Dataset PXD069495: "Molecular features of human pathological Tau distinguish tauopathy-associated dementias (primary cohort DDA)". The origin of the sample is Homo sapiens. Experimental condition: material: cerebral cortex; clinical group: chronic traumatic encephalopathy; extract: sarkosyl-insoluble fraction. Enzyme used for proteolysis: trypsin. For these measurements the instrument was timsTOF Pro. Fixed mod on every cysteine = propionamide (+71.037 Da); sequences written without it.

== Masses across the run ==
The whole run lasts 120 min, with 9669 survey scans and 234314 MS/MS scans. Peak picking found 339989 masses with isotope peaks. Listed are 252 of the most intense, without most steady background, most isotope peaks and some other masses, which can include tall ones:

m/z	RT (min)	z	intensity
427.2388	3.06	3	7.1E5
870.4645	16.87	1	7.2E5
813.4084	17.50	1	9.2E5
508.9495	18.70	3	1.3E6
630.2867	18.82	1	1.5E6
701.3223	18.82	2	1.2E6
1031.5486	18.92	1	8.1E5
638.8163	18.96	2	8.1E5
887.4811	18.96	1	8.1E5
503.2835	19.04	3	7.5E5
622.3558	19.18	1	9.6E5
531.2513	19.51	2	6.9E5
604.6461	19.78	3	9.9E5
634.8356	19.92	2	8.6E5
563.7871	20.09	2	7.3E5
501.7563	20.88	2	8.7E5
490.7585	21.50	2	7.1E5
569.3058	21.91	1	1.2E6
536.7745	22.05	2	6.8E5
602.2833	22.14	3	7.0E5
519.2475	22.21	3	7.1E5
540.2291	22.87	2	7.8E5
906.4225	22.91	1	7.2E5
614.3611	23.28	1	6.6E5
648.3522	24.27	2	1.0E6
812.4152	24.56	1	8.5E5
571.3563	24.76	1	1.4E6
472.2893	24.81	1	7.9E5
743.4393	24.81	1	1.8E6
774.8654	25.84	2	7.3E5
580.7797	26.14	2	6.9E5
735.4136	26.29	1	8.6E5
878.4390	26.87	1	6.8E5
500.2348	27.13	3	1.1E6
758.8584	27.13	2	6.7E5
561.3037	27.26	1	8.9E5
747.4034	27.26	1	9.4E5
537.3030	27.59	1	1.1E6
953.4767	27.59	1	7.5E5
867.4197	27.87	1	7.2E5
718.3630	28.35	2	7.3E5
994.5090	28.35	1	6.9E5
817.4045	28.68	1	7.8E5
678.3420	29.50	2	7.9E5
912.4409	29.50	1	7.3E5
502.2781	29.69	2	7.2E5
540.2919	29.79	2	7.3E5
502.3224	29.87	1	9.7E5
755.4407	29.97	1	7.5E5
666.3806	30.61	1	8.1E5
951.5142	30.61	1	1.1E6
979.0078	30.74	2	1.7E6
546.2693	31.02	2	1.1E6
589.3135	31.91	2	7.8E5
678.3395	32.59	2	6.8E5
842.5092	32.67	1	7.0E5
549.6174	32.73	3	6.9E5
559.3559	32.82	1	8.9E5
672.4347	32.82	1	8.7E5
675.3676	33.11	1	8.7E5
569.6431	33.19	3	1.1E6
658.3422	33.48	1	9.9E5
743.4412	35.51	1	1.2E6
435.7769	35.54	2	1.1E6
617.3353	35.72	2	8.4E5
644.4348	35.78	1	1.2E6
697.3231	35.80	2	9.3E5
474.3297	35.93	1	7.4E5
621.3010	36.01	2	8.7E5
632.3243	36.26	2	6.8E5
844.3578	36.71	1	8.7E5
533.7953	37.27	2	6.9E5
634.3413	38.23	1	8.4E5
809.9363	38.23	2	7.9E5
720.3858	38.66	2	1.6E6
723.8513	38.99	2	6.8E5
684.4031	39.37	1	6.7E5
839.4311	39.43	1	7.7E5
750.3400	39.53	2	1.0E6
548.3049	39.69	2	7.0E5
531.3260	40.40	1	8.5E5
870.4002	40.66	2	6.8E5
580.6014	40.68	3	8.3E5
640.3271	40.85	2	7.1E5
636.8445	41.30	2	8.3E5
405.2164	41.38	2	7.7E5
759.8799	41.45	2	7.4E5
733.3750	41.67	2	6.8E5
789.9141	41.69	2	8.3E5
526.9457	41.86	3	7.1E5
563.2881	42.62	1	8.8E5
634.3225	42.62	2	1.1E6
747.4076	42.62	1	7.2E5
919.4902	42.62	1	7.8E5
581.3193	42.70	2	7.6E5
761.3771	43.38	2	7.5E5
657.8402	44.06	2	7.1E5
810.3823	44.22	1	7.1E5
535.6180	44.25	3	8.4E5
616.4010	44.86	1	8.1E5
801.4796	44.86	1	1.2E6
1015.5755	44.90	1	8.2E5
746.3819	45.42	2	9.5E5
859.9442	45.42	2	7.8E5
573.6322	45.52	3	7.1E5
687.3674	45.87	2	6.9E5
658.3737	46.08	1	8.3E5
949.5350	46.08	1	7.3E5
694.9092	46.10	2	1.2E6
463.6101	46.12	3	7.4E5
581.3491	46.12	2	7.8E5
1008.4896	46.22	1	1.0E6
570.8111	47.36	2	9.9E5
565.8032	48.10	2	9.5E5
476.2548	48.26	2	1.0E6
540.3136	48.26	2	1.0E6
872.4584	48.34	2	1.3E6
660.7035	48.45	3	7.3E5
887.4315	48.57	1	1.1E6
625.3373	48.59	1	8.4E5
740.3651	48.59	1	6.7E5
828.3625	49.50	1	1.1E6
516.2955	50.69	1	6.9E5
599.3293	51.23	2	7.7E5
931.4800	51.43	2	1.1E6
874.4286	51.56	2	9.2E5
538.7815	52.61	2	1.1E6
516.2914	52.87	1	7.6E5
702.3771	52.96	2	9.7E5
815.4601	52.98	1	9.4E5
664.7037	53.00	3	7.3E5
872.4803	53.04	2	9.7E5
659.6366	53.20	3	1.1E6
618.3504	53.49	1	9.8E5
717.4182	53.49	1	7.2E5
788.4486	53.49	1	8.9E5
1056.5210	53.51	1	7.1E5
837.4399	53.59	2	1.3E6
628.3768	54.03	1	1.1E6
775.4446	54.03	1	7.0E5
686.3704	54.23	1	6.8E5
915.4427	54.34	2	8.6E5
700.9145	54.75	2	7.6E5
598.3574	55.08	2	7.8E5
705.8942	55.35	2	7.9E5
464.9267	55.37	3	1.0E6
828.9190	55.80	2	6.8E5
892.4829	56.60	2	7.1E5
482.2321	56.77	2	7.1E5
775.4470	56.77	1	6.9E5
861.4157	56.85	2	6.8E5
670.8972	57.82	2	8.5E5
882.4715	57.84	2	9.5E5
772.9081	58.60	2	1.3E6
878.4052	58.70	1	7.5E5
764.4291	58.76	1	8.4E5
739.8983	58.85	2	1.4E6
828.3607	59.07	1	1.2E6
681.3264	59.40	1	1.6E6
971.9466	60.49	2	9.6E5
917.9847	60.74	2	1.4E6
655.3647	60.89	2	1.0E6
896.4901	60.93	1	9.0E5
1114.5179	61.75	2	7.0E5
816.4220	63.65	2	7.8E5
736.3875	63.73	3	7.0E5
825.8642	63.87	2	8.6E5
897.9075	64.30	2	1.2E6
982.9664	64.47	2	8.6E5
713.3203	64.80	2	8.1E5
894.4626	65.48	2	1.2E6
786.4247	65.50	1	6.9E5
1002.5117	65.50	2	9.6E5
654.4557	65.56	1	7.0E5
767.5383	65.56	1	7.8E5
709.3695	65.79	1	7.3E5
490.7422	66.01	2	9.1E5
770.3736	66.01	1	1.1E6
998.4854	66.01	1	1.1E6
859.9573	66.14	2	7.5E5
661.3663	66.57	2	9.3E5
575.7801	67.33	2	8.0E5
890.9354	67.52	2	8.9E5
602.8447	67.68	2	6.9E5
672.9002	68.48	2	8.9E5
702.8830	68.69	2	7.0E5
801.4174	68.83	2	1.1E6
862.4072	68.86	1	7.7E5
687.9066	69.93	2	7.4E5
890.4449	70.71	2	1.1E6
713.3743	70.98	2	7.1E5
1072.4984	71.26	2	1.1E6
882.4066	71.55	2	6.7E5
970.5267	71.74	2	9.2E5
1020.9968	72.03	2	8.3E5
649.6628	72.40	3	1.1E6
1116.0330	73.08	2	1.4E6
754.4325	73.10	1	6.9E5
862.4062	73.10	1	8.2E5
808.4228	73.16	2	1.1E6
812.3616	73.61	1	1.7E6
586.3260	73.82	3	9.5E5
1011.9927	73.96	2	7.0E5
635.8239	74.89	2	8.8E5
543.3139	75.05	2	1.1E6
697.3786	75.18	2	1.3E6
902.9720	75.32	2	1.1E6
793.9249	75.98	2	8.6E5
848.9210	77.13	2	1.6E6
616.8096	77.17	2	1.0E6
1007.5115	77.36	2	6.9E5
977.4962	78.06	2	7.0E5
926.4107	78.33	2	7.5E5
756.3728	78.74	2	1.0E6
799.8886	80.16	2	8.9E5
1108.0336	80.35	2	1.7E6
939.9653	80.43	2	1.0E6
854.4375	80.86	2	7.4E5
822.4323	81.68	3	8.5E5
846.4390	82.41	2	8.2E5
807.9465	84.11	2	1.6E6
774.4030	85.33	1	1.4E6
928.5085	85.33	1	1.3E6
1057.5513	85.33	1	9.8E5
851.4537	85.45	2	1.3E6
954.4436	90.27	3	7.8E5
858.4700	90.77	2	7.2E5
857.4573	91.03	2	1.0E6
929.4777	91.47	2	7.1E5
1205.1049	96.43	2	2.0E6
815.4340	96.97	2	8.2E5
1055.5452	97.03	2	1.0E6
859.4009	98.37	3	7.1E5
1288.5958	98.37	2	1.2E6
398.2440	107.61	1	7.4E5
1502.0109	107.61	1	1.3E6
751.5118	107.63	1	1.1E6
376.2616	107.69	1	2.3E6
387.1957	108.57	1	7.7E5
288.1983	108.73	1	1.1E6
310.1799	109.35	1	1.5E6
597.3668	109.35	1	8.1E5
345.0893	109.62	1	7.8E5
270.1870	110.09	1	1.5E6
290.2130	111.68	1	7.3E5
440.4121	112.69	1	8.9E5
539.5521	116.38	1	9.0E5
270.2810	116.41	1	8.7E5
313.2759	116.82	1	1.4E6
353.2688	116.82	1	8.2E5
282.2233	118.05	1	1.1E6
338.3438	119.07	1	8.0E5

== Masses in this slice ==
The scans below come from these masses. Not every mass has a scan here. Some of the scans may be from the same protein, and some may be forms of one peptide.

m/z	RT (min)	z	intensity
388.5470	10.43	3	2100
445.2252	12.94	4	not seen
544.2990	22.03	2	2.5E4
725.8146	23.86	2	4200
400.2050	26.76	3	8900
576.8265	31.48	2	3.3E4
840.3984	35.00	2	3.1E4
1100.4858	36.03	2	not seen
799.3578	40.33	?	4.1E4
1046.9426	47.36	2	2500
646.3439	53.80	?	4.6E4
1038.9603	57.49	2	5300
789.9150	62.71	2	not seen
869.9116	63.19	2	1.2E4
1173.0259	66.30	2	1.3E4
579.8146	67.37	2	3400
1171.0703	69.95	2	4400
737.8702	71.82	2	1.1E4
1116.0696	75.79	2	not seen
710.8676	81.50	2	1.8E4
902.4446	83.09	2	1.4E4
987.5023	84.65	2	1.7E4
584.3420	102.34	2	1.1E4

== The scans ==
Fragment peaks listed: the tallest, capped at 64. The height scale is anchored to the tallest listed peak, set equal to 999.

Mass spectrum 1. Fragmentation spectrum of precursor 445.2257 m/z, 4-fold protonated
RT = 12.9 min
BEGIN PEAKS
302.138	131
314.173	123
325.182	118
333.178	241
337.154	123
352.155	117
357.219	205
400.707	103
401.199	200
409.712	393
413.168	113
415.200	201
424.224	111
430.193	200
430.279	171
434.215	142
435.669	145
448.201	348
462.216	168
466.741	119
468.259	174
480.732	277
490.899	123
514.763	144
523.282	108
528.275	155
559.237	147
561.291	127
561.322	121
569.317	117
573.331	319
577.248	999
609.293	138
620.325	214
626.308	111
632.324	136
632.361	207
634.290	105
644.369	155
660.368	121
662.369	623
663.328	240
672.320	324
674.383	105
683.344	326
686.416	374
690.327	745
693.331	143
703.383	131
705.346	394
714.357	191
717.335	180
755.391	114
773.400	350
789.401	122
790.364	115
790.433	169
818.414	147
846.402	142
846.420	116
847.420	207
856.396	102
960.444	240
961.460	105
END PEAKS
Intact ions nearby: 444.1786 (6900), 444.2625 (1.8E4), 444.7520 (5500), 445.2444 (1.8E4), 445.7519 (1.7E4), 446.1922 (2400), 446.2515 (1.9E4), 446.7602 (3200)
Peptide: DKRPEGYNLKDEEGK
ID confidence: 99%
Source protein: Serine/threonine-protein phosphatase 2A 55 kDa regulatory subunit B gamma isoform (PPP2R2C, Q9Y2T4)
Ions assigned:
* 577.248 = y5
* 705.346 = y6
* 409.712 = y7^2+
* 683.344 = b6
* 480.732 = b8^2+
* 333.178 = y3
* 960.444 = b8
* 415.200 = b7-NH3^2+
* 401.199 = y7-NH3^2+
* 714.357 = b12-H2O^2+
* 462.216 = y4
* 528.275 = b9-H2O^2+
* 818.414 = y7
* 559.237 = y5-H2O
* 846.402 = b7
* 609.293 = b5-NH3
* 466.741 = y8^2+
* 400.707 = y7-H2O^2+

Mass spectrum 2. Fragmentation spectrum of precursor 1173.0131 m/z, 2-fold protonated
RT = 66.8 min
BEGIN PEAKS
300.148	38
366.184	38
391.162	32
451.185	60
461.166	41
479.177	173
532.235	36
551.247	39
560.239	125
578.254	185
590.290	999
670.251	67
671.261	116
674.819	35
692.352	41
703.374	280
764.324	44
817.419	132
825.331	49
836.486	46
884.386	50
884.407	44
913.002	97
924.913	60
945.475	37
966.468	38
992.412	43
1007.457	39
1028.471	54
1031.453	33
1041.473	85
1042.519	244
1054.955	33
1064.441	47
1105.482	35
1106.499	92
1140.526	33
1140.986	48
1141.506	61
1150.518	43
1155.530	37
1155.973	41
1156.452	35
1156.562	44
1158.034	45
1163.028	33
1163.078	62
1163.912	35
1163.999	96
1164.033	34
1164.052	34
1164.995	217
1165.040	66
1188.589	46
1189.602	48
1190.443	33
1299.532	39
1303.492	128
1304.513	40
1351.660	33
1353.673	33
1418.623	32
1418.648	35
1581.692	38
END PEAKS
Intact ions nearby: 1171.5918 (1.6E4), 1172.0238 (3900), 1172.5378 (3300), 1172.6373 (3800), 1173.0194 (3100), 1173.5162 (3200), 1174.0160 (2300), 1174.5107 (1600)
Peptide: EDSFVWYM(+15.99)DNPQNLPSGSSR
ID confidence: 99%
Source protein: Pleckstrin homology domain-containing family A member 1 (PLEKHA1, Q9HB21)
Ions assigned:
* 590.290 = y6
* 703.374 = y7
* 1042.519 = y10
* 578.254 = b5
* 479.177 = b4
* 817.419 = y8
* 1303.492 = b10
* 560.239 = b5-H2O
* 1163.999 = precursor-H2O^2+
* 451.185 = a4
* 924.913 = y16-H2O^2+
* 884.386 = y15^2+
* 764.324 = b6
* 1156.562 = y11
* 461.166 = b4-H2O
* 1007.457 = y17^2+
* 1581.692 = y14
* 945.475 = y9
* 1418.623 = y13

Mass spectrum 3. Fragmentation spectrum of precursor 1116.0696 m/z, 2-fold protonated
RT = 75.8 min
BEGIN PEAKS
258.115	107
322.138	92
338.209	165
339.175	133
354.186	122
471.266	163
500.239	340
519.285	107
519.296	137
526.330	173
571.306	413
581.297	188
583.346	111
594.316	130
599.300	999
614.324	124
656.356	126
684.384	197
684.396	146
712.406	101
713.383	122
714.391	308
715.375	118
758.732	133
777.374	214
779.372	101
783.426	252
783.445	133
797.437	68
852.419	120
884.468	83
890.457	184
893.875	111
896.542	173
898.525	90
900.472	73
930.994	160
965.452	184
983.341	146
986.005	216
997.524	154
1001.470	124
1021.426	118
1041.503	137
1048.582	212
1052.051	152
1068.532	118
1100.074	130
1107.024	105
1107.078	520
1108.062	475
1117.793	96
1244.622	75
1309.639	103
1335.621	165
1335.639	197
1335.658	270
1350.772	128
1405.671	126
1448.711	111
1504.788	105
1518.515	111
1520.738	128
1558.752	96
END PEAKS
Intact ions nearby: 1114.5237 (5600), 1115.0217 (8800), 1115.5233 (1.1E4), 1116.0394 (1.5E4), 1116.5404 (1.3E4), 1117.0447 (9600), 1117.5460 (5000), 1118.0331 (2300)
Peptide: ELQEVIALTSQELEESREK
ID confidence: 90%
Source protein: Golgin subfamily A member 3 (GOLGA3, Q08378)
Ions assigned:
* 599.300 = b5
* 1107.078 = precursor-H2O^2+
* 571.306 = a5
* 500.239 = b4
* 783.426 = b7
* 986.005 = y17-H2O^2+
* 777.374 = y6
* 1335.639 = y11
* 581.297 = b5-H2O
* 890.457 = y7
* 930.994 = y16^2+
* 1001.470 = y8-H2O
* 1448.711 = y12
* 519.285 = y4

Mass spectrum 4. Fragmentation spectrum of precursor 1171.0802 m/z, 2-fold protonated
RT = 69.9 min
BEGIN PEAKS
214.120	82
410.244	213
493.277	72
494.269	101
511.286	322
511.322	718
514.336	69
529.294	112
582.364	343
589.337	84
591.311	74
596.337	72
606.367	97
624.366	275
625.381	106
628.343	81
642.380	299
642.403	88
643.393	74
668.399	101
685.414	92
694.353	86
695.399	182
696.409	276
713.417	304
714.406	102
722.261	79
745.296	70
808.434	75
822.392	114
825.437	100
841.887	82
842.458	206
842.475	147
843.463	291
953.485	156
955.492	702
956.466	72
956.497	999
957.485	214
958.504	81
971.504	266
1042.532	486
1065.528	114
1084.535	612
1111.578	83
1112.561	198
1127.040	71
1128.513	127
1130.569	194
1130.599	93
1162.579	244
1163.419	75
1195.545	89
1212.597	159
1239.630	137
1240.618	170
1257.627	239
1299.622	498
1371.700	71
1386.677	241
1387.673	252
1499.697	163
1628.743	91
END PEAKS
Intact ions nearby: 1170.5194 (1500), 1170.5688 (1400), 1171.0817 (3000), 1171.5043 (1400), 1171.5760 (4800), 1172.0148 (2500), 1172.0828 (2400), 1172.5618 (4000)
Peptide: NVTLTLAEEASQEPEM(+15.99)APLGPK
ID confidence: 99%
Source protein: Amyloid beta precursor protein binding family B member 1 (APBB1, O00213)
Ions assigned:
* 511.322 = y5
* 955.492 = y9
* 1084.535 = y10
* 1299.622 = y12
* 1042.532 = b10
* 582.364 = y6
* 511.286 = b5-H2O
* 713.417 = b7
* 642.380 = b6
* 624.366 = b6-H2O
* 971.504 = b9
* 1387.673 = b13 iso1
* 1162.579 = precursor-NH3^2+
* 1386.677 = b13
* 1257.627 = b12
* 410.244 = b4-H2O
* 842.458 = b8
* 1112.561 = b11-NH3
* 695.399 = b7-H2O
* 1240.618 = b12-NH3
* 1499.697 = y14
* 1212.597 = y11
* 953.485 = b9-H2O
* 1239.630 = b12-H2O
* 529.294 = b5
* 825.437 = b8-NH3
* 1628.743 = y15
* 1195.545 = y11-NH3
* 214.120 = b2
* 841.887 = y16-NH3^2+

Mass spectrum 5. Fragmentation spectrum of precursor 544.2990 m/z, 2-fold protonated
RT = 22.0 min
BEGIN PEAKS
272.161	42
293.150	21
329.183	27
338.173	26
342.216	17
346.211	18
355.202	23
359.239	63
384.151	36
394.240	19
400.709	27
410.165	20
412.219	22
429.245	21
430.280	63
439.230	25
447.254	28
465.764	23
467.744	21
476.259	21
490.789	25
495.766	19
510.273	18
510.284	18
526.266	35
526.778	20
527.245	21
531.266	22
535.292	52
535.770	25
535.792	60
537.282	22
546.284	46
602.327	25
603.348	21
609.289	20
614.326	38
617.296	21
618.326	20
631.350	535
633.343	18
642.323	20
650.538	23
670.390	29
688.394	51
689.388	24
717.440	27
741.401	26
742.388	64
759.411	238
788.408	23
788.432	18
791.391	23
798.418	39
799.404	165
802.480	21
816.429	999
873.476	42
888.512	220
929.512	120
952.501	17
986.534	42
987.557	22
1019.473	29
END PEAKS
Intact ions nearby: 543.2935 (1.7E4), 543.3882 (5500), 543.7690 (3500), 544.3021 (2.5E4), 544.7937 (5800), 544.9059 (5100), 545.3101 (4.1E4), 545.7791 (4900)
Peptide: TGLGQSNAALR
ID confidence: 99%
Source protein: Golgin subfamily A member 3 (GOLGA3, Q08378)
Ions assigned:
* 816.429 = y8
* 631.350 = y6
* 759.411 = y7
* 799.404 = y8-NH3
* 929.512 = y9
* 742.388 = y7-NH3
* 430.280 = y4
* 359.239 = y3
* 535.792 = precursor-H2O^2+ iso1
* 535.292 = precursor-H2O^2+
* 986.534 = y10
* 272.161 = b3
* 798.418 = y8-H2O
* 614.326 = y6-NH3
* 526.266 = b6-H2O
* 329.183 = b4
* 741.401 = y7-H2O
* 439.230 = b5-H2O
* 527.245 = b6-NH3
* 342.216 = y3-NH3

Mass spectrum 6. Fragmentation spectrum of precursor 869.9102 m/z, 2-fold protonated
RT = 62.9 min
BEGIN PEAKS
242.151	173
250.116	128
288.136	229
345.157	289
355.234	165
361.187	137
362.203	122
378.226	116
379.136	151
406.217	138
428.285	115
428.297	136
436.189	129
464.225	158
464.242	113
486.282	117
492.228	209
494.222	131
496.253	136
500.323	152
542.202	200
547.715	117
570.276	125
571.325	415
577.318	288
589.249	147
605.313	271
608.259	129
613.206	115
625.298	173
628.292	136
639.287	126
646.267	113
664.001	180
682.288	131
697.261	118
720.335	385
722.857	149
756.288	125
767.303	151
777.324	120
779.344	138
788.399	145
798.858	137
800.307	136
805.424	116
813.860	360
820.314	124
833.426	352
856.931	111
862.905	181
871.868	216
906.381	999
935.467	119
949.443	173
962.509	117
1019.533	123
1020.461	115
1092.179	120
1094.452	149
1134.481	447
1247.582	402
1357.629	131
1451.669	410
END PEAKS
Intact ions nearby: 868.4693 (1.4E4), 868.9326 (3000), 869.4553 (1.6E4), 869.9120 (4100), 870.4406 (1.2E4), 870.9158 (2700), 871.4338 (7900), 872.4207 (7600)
Peptide: ICGFLDIEENENSGK
ID confidence: 99%
Source protein: Pleckstrin homology domain-containing family A member 1 (PLEKHA1, Q9HB21)
Ions assigned:
* 906.381 = y8
* 1134.481 = y10
* 1451.669 = y13
* 1247.582 = y11
* 720.335 = b6
* 833.426 = b7
* 345.157 = b3
* 577.318 = a5
* 605.313 = b5
* 288.136 = b2
* 492.228 = b4
* 777.324 = y7
* 805.424 = a7

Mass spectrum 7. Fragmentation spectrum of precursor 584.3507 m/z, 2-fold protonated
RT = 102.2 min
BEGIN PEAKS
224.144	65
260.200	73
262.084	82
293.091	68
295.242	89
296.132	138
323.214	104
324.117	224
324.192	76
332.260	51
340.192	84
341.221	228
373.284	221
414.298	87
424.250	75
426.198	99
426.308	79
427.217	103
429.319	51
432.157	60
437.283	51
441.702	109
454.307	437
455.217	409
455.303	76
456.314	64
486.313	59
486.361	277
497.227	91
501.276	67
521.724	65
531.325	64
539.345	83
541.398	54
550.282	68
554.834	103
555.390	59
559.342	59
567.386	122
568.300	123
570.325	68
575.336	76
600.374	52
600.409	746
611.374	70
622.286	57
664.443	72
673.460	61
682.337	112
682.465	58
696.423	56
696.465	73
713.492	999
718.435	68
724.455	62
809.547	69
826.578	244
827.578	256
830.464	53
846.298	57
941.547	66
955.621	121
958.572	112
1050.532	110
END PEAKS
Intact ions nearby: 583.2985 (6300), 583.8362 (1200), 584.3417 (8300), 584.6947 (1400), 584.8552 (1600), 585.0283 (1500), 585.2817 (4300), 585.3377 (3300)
Peptide: no peptide assigned

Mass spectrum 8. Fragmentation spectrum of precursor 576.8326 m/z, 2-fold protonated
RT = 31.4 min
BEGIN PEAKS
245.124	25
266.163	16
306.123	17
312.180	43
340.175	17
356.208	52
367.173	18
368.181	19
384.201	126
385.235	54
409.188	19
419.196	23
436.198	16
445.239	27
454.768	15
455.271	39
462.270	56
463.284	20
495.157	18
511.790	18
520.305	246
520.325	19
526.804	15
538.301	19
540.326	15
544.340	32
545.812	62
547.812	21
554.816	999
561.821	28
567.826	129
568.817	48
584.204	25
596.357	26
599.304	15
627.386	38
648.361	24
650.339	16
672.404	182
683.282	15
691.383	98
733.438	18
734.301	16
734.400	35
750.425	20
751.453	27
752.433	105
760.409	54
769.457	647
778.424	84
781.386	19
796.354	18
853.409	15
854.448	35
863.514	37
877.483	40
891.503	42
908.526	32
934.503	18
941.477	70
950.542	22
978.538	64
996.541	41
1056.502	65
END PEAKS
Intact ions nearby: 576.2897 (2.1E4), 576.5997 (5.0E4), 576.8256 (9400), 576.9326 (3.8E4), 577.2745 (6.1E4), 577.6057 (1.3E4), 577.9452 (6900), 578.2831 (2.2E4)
Peptide: not identified

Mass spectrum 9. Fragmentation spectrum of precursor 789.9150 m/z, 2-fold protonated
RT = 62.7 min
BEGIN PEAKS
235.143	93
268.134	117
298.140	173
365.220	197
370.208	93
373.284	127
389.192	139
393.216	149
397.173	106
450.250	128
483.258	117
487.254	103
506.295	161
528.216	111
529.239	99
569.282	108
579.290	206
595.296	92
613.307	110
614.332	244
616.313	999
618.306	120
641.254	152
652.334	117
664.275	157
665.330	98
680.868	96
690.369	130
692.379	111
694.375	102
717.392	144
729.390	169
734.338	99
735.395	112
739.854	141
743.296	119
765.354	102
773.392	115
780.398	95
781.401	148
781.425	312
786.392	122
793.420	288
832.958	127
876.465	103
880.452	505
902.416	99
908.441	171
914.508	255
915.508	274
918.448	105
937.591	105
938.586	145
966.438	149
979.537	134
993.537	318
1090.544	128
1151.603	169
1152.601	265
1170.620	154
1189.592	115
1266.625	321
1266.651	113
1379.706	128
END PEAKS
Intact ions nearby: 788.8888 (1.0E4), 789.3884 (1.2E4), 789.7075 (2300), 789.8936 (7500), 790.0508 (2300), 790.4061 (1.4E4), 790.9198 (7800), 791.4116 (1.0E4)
Peptide: AQIDGTLSTIEFQR
ID confidence: 99%
Source protein: Charged multivesicular body protein 4b (CHMP4B, Q9H444)
Ions assigned:
* 880.452 = y7
* 1266.625 = y11
* 993.537 = y8
* 793.420 = y6
* 579.290 = y4
* 1151.603 = y10
* 781.401 = precursor-NH3^2+
* 690.369 = y12^2+
* 450.250 = y3
* 1379.706 = y12
* 786.392 = b8
* 692.379 = y5

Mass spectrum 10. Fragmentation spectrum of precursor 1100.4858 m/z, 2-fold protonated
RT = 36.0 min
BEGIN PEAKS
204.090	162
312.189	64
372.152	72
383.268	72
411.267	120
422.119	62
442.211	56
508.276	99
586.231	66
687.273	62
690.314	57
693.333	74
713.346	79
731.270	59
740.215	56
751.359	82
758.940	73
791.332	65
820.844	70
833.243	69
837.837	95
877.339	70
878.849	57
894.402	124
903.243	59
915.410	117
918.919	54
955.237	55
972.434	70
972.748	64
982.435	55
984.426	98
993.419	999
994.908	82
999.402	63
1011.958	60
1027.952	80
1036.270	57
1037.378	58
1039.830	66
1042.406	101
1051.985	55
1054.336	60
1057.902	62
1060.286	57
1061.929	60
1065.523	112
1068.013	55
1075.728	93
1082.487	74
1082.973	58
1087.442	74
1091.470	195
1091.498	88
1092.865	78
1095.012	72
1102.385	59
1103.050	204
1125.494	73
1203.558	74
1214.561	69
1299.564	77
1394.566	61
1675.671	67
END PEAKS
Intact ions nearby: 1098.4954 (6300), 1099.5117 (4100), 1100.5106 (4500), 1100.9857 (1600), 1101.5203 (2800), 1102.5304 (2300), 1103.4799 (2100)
Peptide: LTPVDCGGSSSGSSSGGSGTWSR
ID confidence: 90%
Source protein: Mitogen-activated protein kinase kinase kinase 10 (MAP3K10, Q02779)
Ions assigned:
* 993.419 = y21^2+
* 1091.470 = precursor-H2O^2+
* 894.402 = y9
* 411.267 = b4
* 508.276 = b5-H2O
* 984.426 = y21-H2O^2+
* 837.837 = y18^2+
* 1299.564 = y14
* 693.333 = y6
* 1125.494 = y12
* 383.268 = a4
* 312.189 = b3

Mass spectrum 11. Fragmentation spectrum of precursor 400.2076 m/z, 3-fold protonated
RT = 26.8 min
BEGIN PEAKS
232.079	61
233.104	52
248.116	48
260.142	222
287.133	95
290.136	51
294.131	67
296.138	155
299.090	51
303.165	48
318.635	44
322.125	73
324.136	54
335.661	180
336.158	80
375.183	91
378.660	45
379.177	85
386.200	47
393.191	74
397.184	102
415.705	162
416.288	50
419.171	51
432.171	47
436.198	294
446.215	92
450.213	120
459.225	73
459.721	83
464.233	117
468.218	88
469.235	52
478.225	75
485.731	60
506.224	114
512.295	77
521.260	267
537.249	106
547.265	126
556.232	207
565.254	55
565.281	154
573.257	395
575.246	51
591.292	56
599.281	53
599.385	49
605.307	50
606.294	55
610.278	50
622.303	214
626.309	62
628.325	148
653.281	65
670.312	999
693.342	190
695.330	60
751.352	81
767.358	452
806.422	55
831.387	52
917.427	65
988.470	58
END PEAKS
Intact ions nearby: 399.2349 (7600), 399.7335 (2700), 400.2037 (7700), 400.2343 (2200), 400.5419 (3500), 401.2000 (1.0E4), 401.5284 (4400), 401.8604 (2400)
Peptide: unidentified

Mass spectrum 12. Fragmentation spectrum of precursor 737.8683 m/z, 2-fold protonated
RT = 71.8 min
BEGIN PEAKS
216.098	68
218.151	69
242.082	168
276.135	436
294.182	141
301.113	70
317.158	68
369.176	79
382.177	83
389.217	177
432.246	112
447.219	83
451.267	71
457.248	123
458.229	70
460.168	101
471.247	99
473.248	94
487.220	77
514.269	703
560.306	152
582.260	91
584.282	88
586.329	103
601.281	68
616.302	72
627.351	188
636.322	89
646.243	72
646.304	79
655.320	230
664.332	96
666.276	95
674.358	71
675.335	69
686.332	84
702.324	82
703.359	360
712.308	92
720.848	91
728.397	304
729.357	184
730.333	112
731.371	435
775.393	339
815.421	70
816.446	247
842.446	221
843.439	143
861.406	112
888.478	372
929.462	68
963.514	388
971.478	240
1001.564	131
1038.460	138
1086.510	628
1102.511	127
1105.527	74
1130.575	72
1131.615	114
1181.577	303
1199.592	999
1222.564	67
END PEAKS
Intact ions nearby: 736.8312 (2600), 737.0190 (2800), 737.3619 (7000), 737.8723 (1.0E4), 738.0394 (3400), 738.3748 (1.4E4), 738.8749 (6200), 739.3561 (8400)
Peptide: FQLDENTIGYFK
ID confidence: 99%
Source protein: Pleckstrin homology domain-containing family A member 1 (PLEKHA1, Q9HB21)
Ions assigned:
* 1199.592 = y10
* 514.269 = y4
* 1086.510 = y9
* 276.135 = b2
* 728.397 = y6
* 1181.577 = y10-H2O
* 971.478 = y8
* 655.320 = y11-H2O^2+
* 842.446 = y7
* 627.351 = y5
* 729.357 = precursor-NH3^2+
* 389.217 = b3
* 294.182 = y2
* 457.248 = y3
* 460.168 = int. DENT
* 664.332 = y11^2+
* 487.220 = b4-NH3
* 458.229 = int. ENTI
* 216.098 = int. NT

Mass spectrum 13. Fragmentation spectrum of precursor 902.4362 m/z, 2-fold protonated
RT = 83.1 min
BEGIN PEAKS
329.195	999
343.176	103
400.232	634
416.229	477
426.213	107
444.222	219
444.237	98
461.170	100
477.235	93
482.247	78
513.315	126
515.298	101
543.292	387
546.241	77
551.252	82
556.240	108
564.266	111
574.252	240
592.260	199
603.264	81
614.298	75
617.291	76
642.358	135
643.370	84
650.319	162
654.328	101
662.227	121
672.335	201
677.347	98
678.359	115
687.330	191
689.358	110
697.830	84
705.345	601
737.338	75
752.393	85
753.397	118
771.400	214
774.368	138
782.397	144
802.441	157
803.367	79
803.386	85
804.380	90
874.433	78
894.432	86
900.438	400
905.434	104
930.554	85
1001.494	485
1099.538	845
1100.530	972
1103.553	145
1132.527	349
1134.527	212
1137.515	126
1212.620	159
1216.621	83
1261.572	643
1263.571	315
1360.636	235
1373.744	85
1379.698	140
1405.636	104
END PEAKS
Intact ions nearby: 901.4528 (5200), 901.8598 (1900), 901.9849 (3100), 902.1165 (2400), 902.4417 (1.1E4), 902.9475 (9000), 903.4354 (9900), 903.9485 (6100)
Peptide: SLGWVEMTEEELAPGR
ID confidence: 99%
Source protein: Amyloid beta precursor protein binding family B member 1 (APBB1, O00213)
Ions assigned:
* 329.195 = y3
* 1261.572 = y11
* 400.232 = y4
* 1001.494 = y9
* 416.229 = a4
* 900.438 = y8
* 543.292 = b5
* 1132.527 = y10
* 1360.636 = y12
* 444.222 = b4
* 771.400 = y7
* 672.335 = b6
* 642.358 = y6
* 513.315 = y5
* 753.397 = y7-H2O
* 426.213 = b4-H2O
* 343.176 = int. GWV
* 515.298 = a5
* 654.328 = b6-H2O
* 803.367 = b7
* 546.241 = int. WVEM

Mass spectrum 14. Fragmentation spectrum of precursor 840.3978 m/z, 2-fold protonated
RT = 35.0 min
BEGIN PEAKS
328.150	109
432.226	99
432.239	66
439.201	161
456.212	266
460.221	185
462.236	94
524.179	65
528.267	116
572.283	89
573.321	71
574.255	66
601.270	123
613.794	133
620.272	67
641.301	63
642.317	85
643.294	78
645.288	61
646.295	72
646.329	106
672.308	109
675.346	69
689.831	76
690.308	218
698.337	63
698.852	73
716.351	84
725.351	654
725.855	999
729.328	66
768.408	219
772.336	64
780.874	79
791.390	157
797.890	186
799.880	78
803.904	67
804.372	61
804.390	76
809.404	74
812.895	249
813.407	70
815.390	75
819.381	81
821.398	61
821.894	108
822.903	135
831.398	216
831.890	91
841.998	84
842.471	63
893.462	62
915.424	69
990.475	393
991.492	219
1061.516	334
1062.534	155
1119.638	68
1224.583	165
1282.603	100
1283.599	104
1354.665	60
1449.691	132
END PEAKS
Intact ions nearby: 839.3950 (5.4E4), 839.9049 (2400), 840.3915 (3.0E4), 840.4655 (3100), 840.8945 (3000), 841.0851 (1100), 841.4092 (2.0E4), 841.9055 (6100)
Peptide: ETPAGYAGLCQAHYK
ID confidence: 99%
Source protein: E3 ubiquitin-protein ligase RNF31 (RNF31, Q96EP0)
Ions assigned:
* 725.855 = y13^2+ iso1
* 725.351 = y13^2+
* 990.475 = y8
* 1061.516 = y9
* 456.212 = b5
* 690.308 = b7
* 831.398 = precursor-H2O^2+
* 460.221 = int. PAGYA
* 1224.583 = y10
* 1449.691 = y13
* 328.150 = b3
* 646.329 = y5
* 831.890 = precursor-NH3^2+
* 641.301 = y11^2+

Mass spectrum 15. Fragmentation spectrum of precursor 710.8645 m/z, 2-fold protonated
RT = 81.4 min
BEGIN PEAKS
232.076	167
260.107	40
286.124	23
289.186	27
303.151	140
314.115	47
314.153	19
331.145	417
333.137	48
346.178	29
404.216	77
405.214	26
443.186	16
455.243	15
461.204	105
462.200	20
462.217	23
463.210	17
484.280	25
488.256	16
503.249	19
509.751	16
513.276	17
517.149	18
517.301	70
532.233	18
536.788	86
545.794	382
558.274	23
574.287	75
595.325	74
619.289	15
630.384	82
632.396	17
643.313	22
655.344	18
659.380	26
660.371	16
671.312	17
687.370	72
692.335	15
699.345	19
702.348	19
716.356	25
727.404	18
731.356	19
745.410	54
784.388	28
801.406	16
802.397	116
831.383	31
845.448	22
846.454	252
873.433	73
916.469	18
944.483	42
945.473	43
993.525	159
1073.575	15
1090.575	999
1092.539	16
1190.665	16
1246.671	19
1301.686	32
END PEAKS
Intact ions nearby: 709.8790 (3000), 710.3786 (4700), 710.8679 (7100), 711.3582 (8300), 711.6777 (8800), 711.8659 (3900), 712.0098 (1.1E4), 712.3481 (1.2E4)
Peptide: CGVPFTDLLDAAK
ID confidence: 99%
Source protein: AMP deaminase 2 (AMPD2, Q01433)
Ions assigned:
* 1090.575 = y10
* 331.145 = b3
* 545.794 = y10^2+
* 846.454 = y8
* 232.076 = b2
* 993.525 = y9
* 303.151 = a3
* 461.204 = int. PFTD
* 536.788 = y10-H2O^2+
* 630.384 = y6
* 404.216 = y4
* 574.287 = int. PFTDL
* 595.325 = y11^2+
* 687.370 = int. PFTDLL
* 517.301 = y5
* 745.410 = y7
* 346.178 = int. PFT
* 289.186 = y3
* 702.348 = precursor-NH3^2+
* 1246.671 = y12
* 727.404 = y7-H2O
* 488.256 = y9-H2O^2+

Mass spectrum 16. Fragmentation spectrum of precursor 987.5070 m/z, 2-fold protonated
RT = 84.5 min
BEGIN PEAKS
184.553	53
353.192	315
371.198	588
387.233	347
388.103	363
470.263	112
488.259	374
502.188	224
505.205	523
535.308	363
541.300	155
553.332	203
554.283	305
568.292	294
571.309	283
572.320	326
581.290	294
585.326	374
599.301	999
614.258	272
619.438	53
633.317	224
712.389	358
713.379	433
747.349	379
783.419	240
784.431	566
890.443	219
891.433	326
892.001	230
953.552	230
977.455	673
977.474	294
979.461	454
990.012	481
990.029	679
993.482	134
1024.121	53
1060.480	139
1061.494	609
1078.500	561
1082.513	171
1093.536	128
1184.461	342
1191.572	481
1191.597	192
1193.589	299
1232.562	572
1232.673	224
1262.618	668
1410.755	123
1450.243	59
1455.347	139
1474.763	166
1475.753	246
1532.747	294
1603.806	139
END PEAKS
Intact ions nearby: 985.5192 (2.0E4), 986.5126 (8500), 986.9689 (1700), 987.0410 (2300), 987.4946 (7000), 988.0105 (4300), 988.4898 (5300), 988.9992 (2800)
Against scan 3, the neutral mass is about 257.13 Da lighter. Shared peaks include scan 3's b5 and b7. Moved by the same mass: that scan's y7 to 633.317 (y5 here), y11 to 1078.500 (y9 here), y12 to 1191.597 (y10 here).
Peptide: ELQEVIALTSQELEESR
ID confidence: 99%
Source protein: Golgin subfamily A member 3 (GOLGA3, Q08378)
Ions assigned:
* 599.301 = b5
* 977.455 = y8
* 1262.618 = y11
* 1061.494 = y9-NH3
* 371.198 = b3
* 1078.500 = y9
* 712.389 = b6
* 581.290 = b5-H2O
* 571.309 = a5
* 783.419 = b7
* 633.317 = y5
* 1191.597 = y10
* 1474.763 = y13
* 1060.480 = y9-H2O
* 1603.806 = y14
* 470.263 = int. LQEV

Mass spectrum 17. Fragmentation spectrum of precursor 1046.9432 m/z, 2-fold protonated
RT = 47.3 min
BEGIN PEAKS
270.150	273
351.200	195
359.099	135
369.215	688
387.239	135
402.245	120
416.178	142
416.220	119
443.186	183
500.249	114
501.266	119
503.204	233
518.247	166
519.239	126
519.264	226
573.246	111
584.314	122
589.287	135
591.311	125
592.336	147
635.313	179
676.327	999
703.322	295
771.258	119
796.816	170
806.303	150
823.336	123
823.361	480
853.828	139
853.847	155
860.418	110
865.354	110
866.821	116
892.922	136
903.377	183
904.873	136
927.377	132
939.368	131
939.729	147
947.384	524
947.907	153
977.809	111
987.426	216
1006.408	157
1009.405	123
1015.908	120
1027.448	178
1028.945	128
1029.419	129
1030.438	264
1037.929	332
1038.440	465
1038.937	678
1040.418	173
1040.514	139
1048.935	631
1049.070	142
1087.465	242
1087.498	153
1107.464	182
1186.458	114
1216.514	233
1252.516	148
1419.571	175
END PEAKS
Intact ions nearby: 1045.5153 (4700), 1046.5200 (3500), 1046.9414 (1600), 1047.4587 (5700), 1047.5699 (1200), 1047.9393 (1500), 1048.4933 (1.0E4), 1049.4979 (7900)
Peptide: SISVNSDCETYM(+15.99)SADDLR
ID confidence: 99%
Source protein: Serine/threonine-protein phosphatase 2A 55 kDa regulatory subunit B gamma isoform (PPP2R2C, Q9Y2T4)
Ions assigned:
* 676.327 = y6
* 369.215 = b4-H2O
* 1038.937 = precursor-NH3^2+ iso1
* 823.361 = y7
* 1038.440 = precursor-NH3^2+
* 1037.929 = precursor-H2O^2+
* 703.322 = b7
* 1087.465 = y9
* 1216.514 = y10
* 903.377 = y15^2+
* 1107.464 = b10
* 796.816 = y13^2+
* 518.247 = y4
* 1006.408 = b9
* 1252.516 = b11-H2O
* 416.178 = int. VNSD
* 853.828 = y14^2+
* 589.287 = y5
* 501.266 = b5
* 500.249 = y4-H2O

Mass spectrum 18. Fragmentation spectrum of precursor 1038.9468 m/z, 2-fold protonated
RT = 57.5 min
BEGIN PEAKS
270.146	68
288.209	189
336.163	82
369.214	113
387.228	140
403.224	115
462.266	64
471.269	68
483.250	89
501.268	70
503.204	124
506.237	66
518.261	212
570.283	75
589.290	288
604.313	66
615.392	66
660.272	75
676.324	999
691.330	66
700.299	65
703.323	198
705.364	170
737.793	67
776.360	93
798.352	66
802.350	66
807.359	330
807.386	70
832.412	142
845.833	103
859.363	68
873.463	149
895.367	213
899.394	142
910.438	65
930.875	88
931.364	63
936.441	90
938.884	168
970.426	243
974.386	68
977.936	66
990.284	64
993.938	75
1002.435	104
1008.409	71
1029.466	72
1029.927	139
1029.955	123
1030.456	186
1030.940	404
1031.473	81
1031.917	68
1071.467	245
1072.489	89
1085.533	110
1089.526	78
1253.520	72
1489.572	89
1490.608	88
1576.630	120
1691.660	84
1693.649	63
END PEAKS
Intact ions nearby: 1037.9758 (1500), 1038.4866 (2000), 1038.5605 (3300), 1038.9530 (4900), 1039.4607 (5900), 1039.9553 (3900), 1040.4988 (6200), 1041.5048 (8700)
Relative to scan 17, this peptide measures about 15.99 Da lighter. Recurring here: scan 17's b5, b7, y5 and y6. Moved by the same mass, divided by the ion's charge: scan 17's y7 to 807.359, y9 to 1071.467, y14^2+ to 845.833, y15^2+ to 895.367.
Peptide: SISVNSDCETYMSADDLR
ID confidence: 99%
Source protein: Serine/threonine-protein phosphatase 2A 55 kDa regulatory subunit B gamma isoform (PPP2R2C, Q9Y2T4)
Ions assigned:
* 676.324 = y6
* 807.359 = y7
* 589.290 = y5
* 1071.467 = y9
* 970.426 = y8
* 895.367 = y15^2+
* 518.261 = y4
* 703.323 = b7
* 288.209 = y2
* 938.884 = y16^2+
* 387.228 = b4
* 1029.927 = precursor-H2O^2+
* 1576.630 = y13
* 403.224 = y3
* 369.214 = b4-H2O
* 845.833 = y14^2+
* 483.250 = b5-H2O
* 1489.572 = y12
* 570.283 = b6-H2O
* 1253.520 = b11-NH3
* 501.268 = b5
* 270.146 = b3-H2O
* 859.363 = b8-H2O

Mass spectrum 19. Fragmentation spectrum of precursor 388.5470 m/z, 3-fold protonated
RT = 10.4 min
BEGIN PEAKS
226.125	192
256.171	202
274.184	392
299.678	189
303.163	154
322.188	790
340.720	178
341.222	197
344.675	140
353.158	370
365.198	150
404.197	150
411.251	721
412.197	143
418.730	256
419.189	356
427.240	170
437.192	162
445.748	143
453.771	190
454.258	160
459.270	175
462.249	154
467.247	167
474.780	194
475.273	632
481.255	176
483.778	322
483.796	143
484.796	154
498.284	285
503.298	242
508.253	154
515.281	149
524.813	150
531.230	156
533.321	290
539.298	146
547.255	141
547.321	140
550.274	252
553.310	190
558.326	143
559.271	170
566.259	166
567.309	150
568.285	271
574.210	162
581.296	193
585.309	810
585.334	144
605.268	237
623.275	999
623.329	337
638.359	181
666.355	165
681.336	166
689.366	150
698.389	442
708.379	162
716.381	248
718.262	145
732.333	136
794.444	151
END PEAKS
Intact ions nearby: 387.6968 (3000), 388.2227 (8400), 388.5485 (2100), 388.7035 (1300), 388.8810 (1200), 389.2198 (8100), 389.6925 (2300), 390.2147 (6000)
Peptide: THNLLSSHVR
ID confidence: 95%
Source protein: Multifunctional methyltransferase subunit TRM112-like protein (TRMT112, Q9UI30)
Ions assigned:
* 585.309 = y5
* 411.251 = y3
* 698.389 = y6
* 274.184 = y2
* 353.158 = b3
* 498.284 = y4
* 568.285 = y5-NH3
* 638.359 = a6
* 481.255 = y4-NH3
* 666.355 = b6
* 454.258 = y8-H2O^2+
* 794.444 = y7-NH3
* 567.309 = y5-H2O

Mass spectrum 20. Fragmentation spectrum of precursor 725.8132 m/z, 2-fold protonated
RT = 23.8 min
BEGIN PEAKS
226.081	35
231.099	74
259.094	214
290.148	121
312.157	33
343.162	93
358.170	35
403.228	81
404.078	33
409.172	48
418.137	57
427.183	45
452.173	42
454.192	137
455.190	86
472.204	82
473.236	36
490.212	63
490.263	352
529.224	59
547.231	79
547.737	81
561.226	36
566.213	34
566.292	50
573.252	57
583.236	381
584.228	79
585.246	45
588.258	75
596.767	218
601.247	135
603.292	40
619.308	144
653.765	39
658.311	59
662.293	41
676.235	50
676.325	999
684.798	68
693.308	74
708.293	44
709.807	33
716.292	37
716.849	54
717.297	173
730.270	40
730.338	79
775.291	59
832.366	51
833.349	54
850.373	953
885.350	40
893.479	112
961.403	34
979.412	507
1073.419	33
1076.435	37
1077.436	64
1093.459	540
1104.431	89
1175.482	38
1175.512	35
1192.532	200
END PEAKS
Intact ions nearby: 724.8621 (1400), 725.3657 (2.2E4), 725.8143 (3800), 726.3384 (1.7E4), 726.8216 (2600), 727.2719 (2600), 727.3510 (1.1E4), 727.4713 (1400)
Peptide: EEVNECGESIDR
ID confidence: 99%
Source protein: Pleckstrin homology domain-containing family A member 1 (PLEKHA1, Q9HB21)
Ions assigned:
* 676.325 = y6
* 850.373 = y7
* 1093.459 = y9
* 979.412 = y8
* 583.236 = b5-H2O
* 490.263 = y4
* 596.767 = y10^2+
* 259.094 = b2
* 1192.532 = y10
* 717.297 = precursor-NH3^2+
* 619.308 = y5
* 454.192 = b4-H2O
* 601.247 = b5
* 290.148 = y2
* 343.162 = int. EVN
* 472.204 = b4
* 547.737 = y9^2+ iso1
* 403.228 = y3
* 584.228 = b5-NH3
* 547.231 = y9^2+
* 588.258 = y10-NH3^2+
* 231.099 = a2
* 490.212 = y8^2+
* 658.311 = y6-H2O
* 775.291 = b6
* 418.137 = int. NEC
* 573.252 = a5
* 833.349 = y7-NH3
* 832.366 = y7-H2O
* 1076.435 = y9-NH3
* 473.236 = y4-NH3
* 1175.512 = y10-NH3
* 961.403 = y8-H2O

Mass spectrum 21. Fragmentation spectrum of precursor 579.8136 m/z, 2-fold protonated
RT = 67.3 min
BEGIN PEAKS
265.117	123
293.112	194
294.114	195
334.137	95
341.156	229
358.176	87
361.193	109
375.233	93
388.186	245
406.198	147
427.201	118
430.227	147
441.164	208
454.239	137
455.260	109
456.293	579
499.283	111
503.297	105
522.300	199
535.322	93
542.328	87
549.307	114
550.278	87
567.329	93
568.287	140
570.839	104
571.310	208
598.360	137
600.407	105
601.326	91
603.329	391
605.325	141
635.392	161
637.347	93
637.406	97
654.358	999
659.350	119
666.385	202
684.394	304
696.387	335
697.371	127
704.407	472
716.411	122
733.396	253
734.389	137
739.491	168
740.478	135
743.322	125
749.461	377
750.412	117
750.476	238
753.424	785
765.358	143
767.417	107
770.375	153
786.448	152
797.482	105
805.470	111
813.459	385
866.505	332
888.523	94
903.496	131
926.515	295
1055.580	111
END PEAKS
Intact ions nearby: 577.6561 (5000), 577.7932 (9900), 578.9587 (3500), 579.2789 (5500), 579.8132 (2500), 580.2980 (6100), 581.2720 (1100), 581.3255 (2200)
Peptide: EYLVSLINAH
ID confidence: 99%
Source protein: E3 ubiquitin-protein ligase RNF31 (RNF31, Q96EP0)
Ions assigned:
* 654.358 = y6
* 753.424 = y7
* 866.505 = y8
* 388.186 = b3-H2O
* 341.156 = y3
* 293.112 = b2
* 406.198 = b3
* 454.239 = y4
* 265.117 = a2
* 567.329 = y5

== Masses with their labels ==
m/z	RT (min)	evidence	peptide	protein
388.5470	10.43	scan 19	THNLLSSHVR	TRMT112
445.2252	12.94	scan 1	DKRPEGYNLKDEEGK	PPP2R2C
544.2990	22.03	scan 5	TGLGQSNAALR	GOLGA3
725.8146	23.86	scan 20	EEVNECGESIDR	PLEKHA1
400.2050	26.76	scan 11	unlabelled	-
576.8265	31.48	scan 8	unlabelled	-
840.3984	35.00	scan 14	ETPAGYAGLCQAHYK	RNF31
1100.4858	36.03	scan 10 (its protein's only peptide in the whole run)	LTPVDCGGSSSGSSSGGSGTWSR	MAP3K10 (rests on one peptide)
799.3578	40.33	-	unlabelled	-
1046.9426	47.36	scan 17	SISVNSDCETYM(+15.99)SADDLR	PPP2R2C
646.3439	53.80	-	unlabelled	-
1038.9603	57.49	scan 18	SISVNSDCETYMSADDLR	PPP2R2C
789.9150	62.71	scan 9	AQIDGTLSTIEFQR	CHMP4B
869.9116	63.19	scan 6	ICGFLDIEENENSGK	PLEKHA1
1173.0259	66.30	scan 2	EDSFVWYM(+15.99)DNPQNLPSGSSR	PLEKHA1
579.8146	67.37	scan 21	EYLVSLINAH	RNF31
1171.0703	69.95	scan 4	NVTLTLAEEASQEPEM(+15.99)APLGPK	APBB1
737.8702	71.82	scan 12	FQLDENTIGYFK	PLEKHA1
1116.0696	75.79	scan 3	ELQEVIALTSQELEESREK	GOLGA3
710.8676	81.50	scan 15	CGVPFTDLLDAAK	AMPD2
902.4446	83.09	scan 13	SLGWVEMTEEELAPGR	APBB1
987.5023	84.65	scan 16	ELQEVIALTSQELEESR	GOLGA3
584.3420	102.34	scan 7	unlabelled	-

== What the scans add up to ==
- Scans 1, 17 and 18: 2 peptides of Serine/threonine-protein phosphatase 2A 55 kDa regulatory subunit B gamma isoform (PPP2R2C, Q9Y2T4). These scans cover residues 124-138 and 178-195 of its 447 residues.
- Scans 2, 6, 12 and 20: 4 peptides of Pleckstrin homology domain-containing family A member 1 (PLEKHA1, Q9HB21). These scans cover residues 10-24, 36-55, 158-169 and 213-224 of its 404 residues.
- Scans 3, 5 and 16: 3 peptides of Golgin subfamily A member 3 (GOLGA3, Q08378). These scans cover residues 1064-1082 and 1122-1132 of its 1498 residues.
- Scans 4 and 13: 2 peptides of Amyloid beta precursor protein binding family B member 1 (APBB1, O00213). These scans cover residues 90-111 and 374-389 of its 710 residues.
- Scans 14 and 21: 2 peptides of E3 ubiquitin-protein ligase RNF31 (RNF31, Q96EP0). These scans cover residues 989-1013 of its 1072 residues.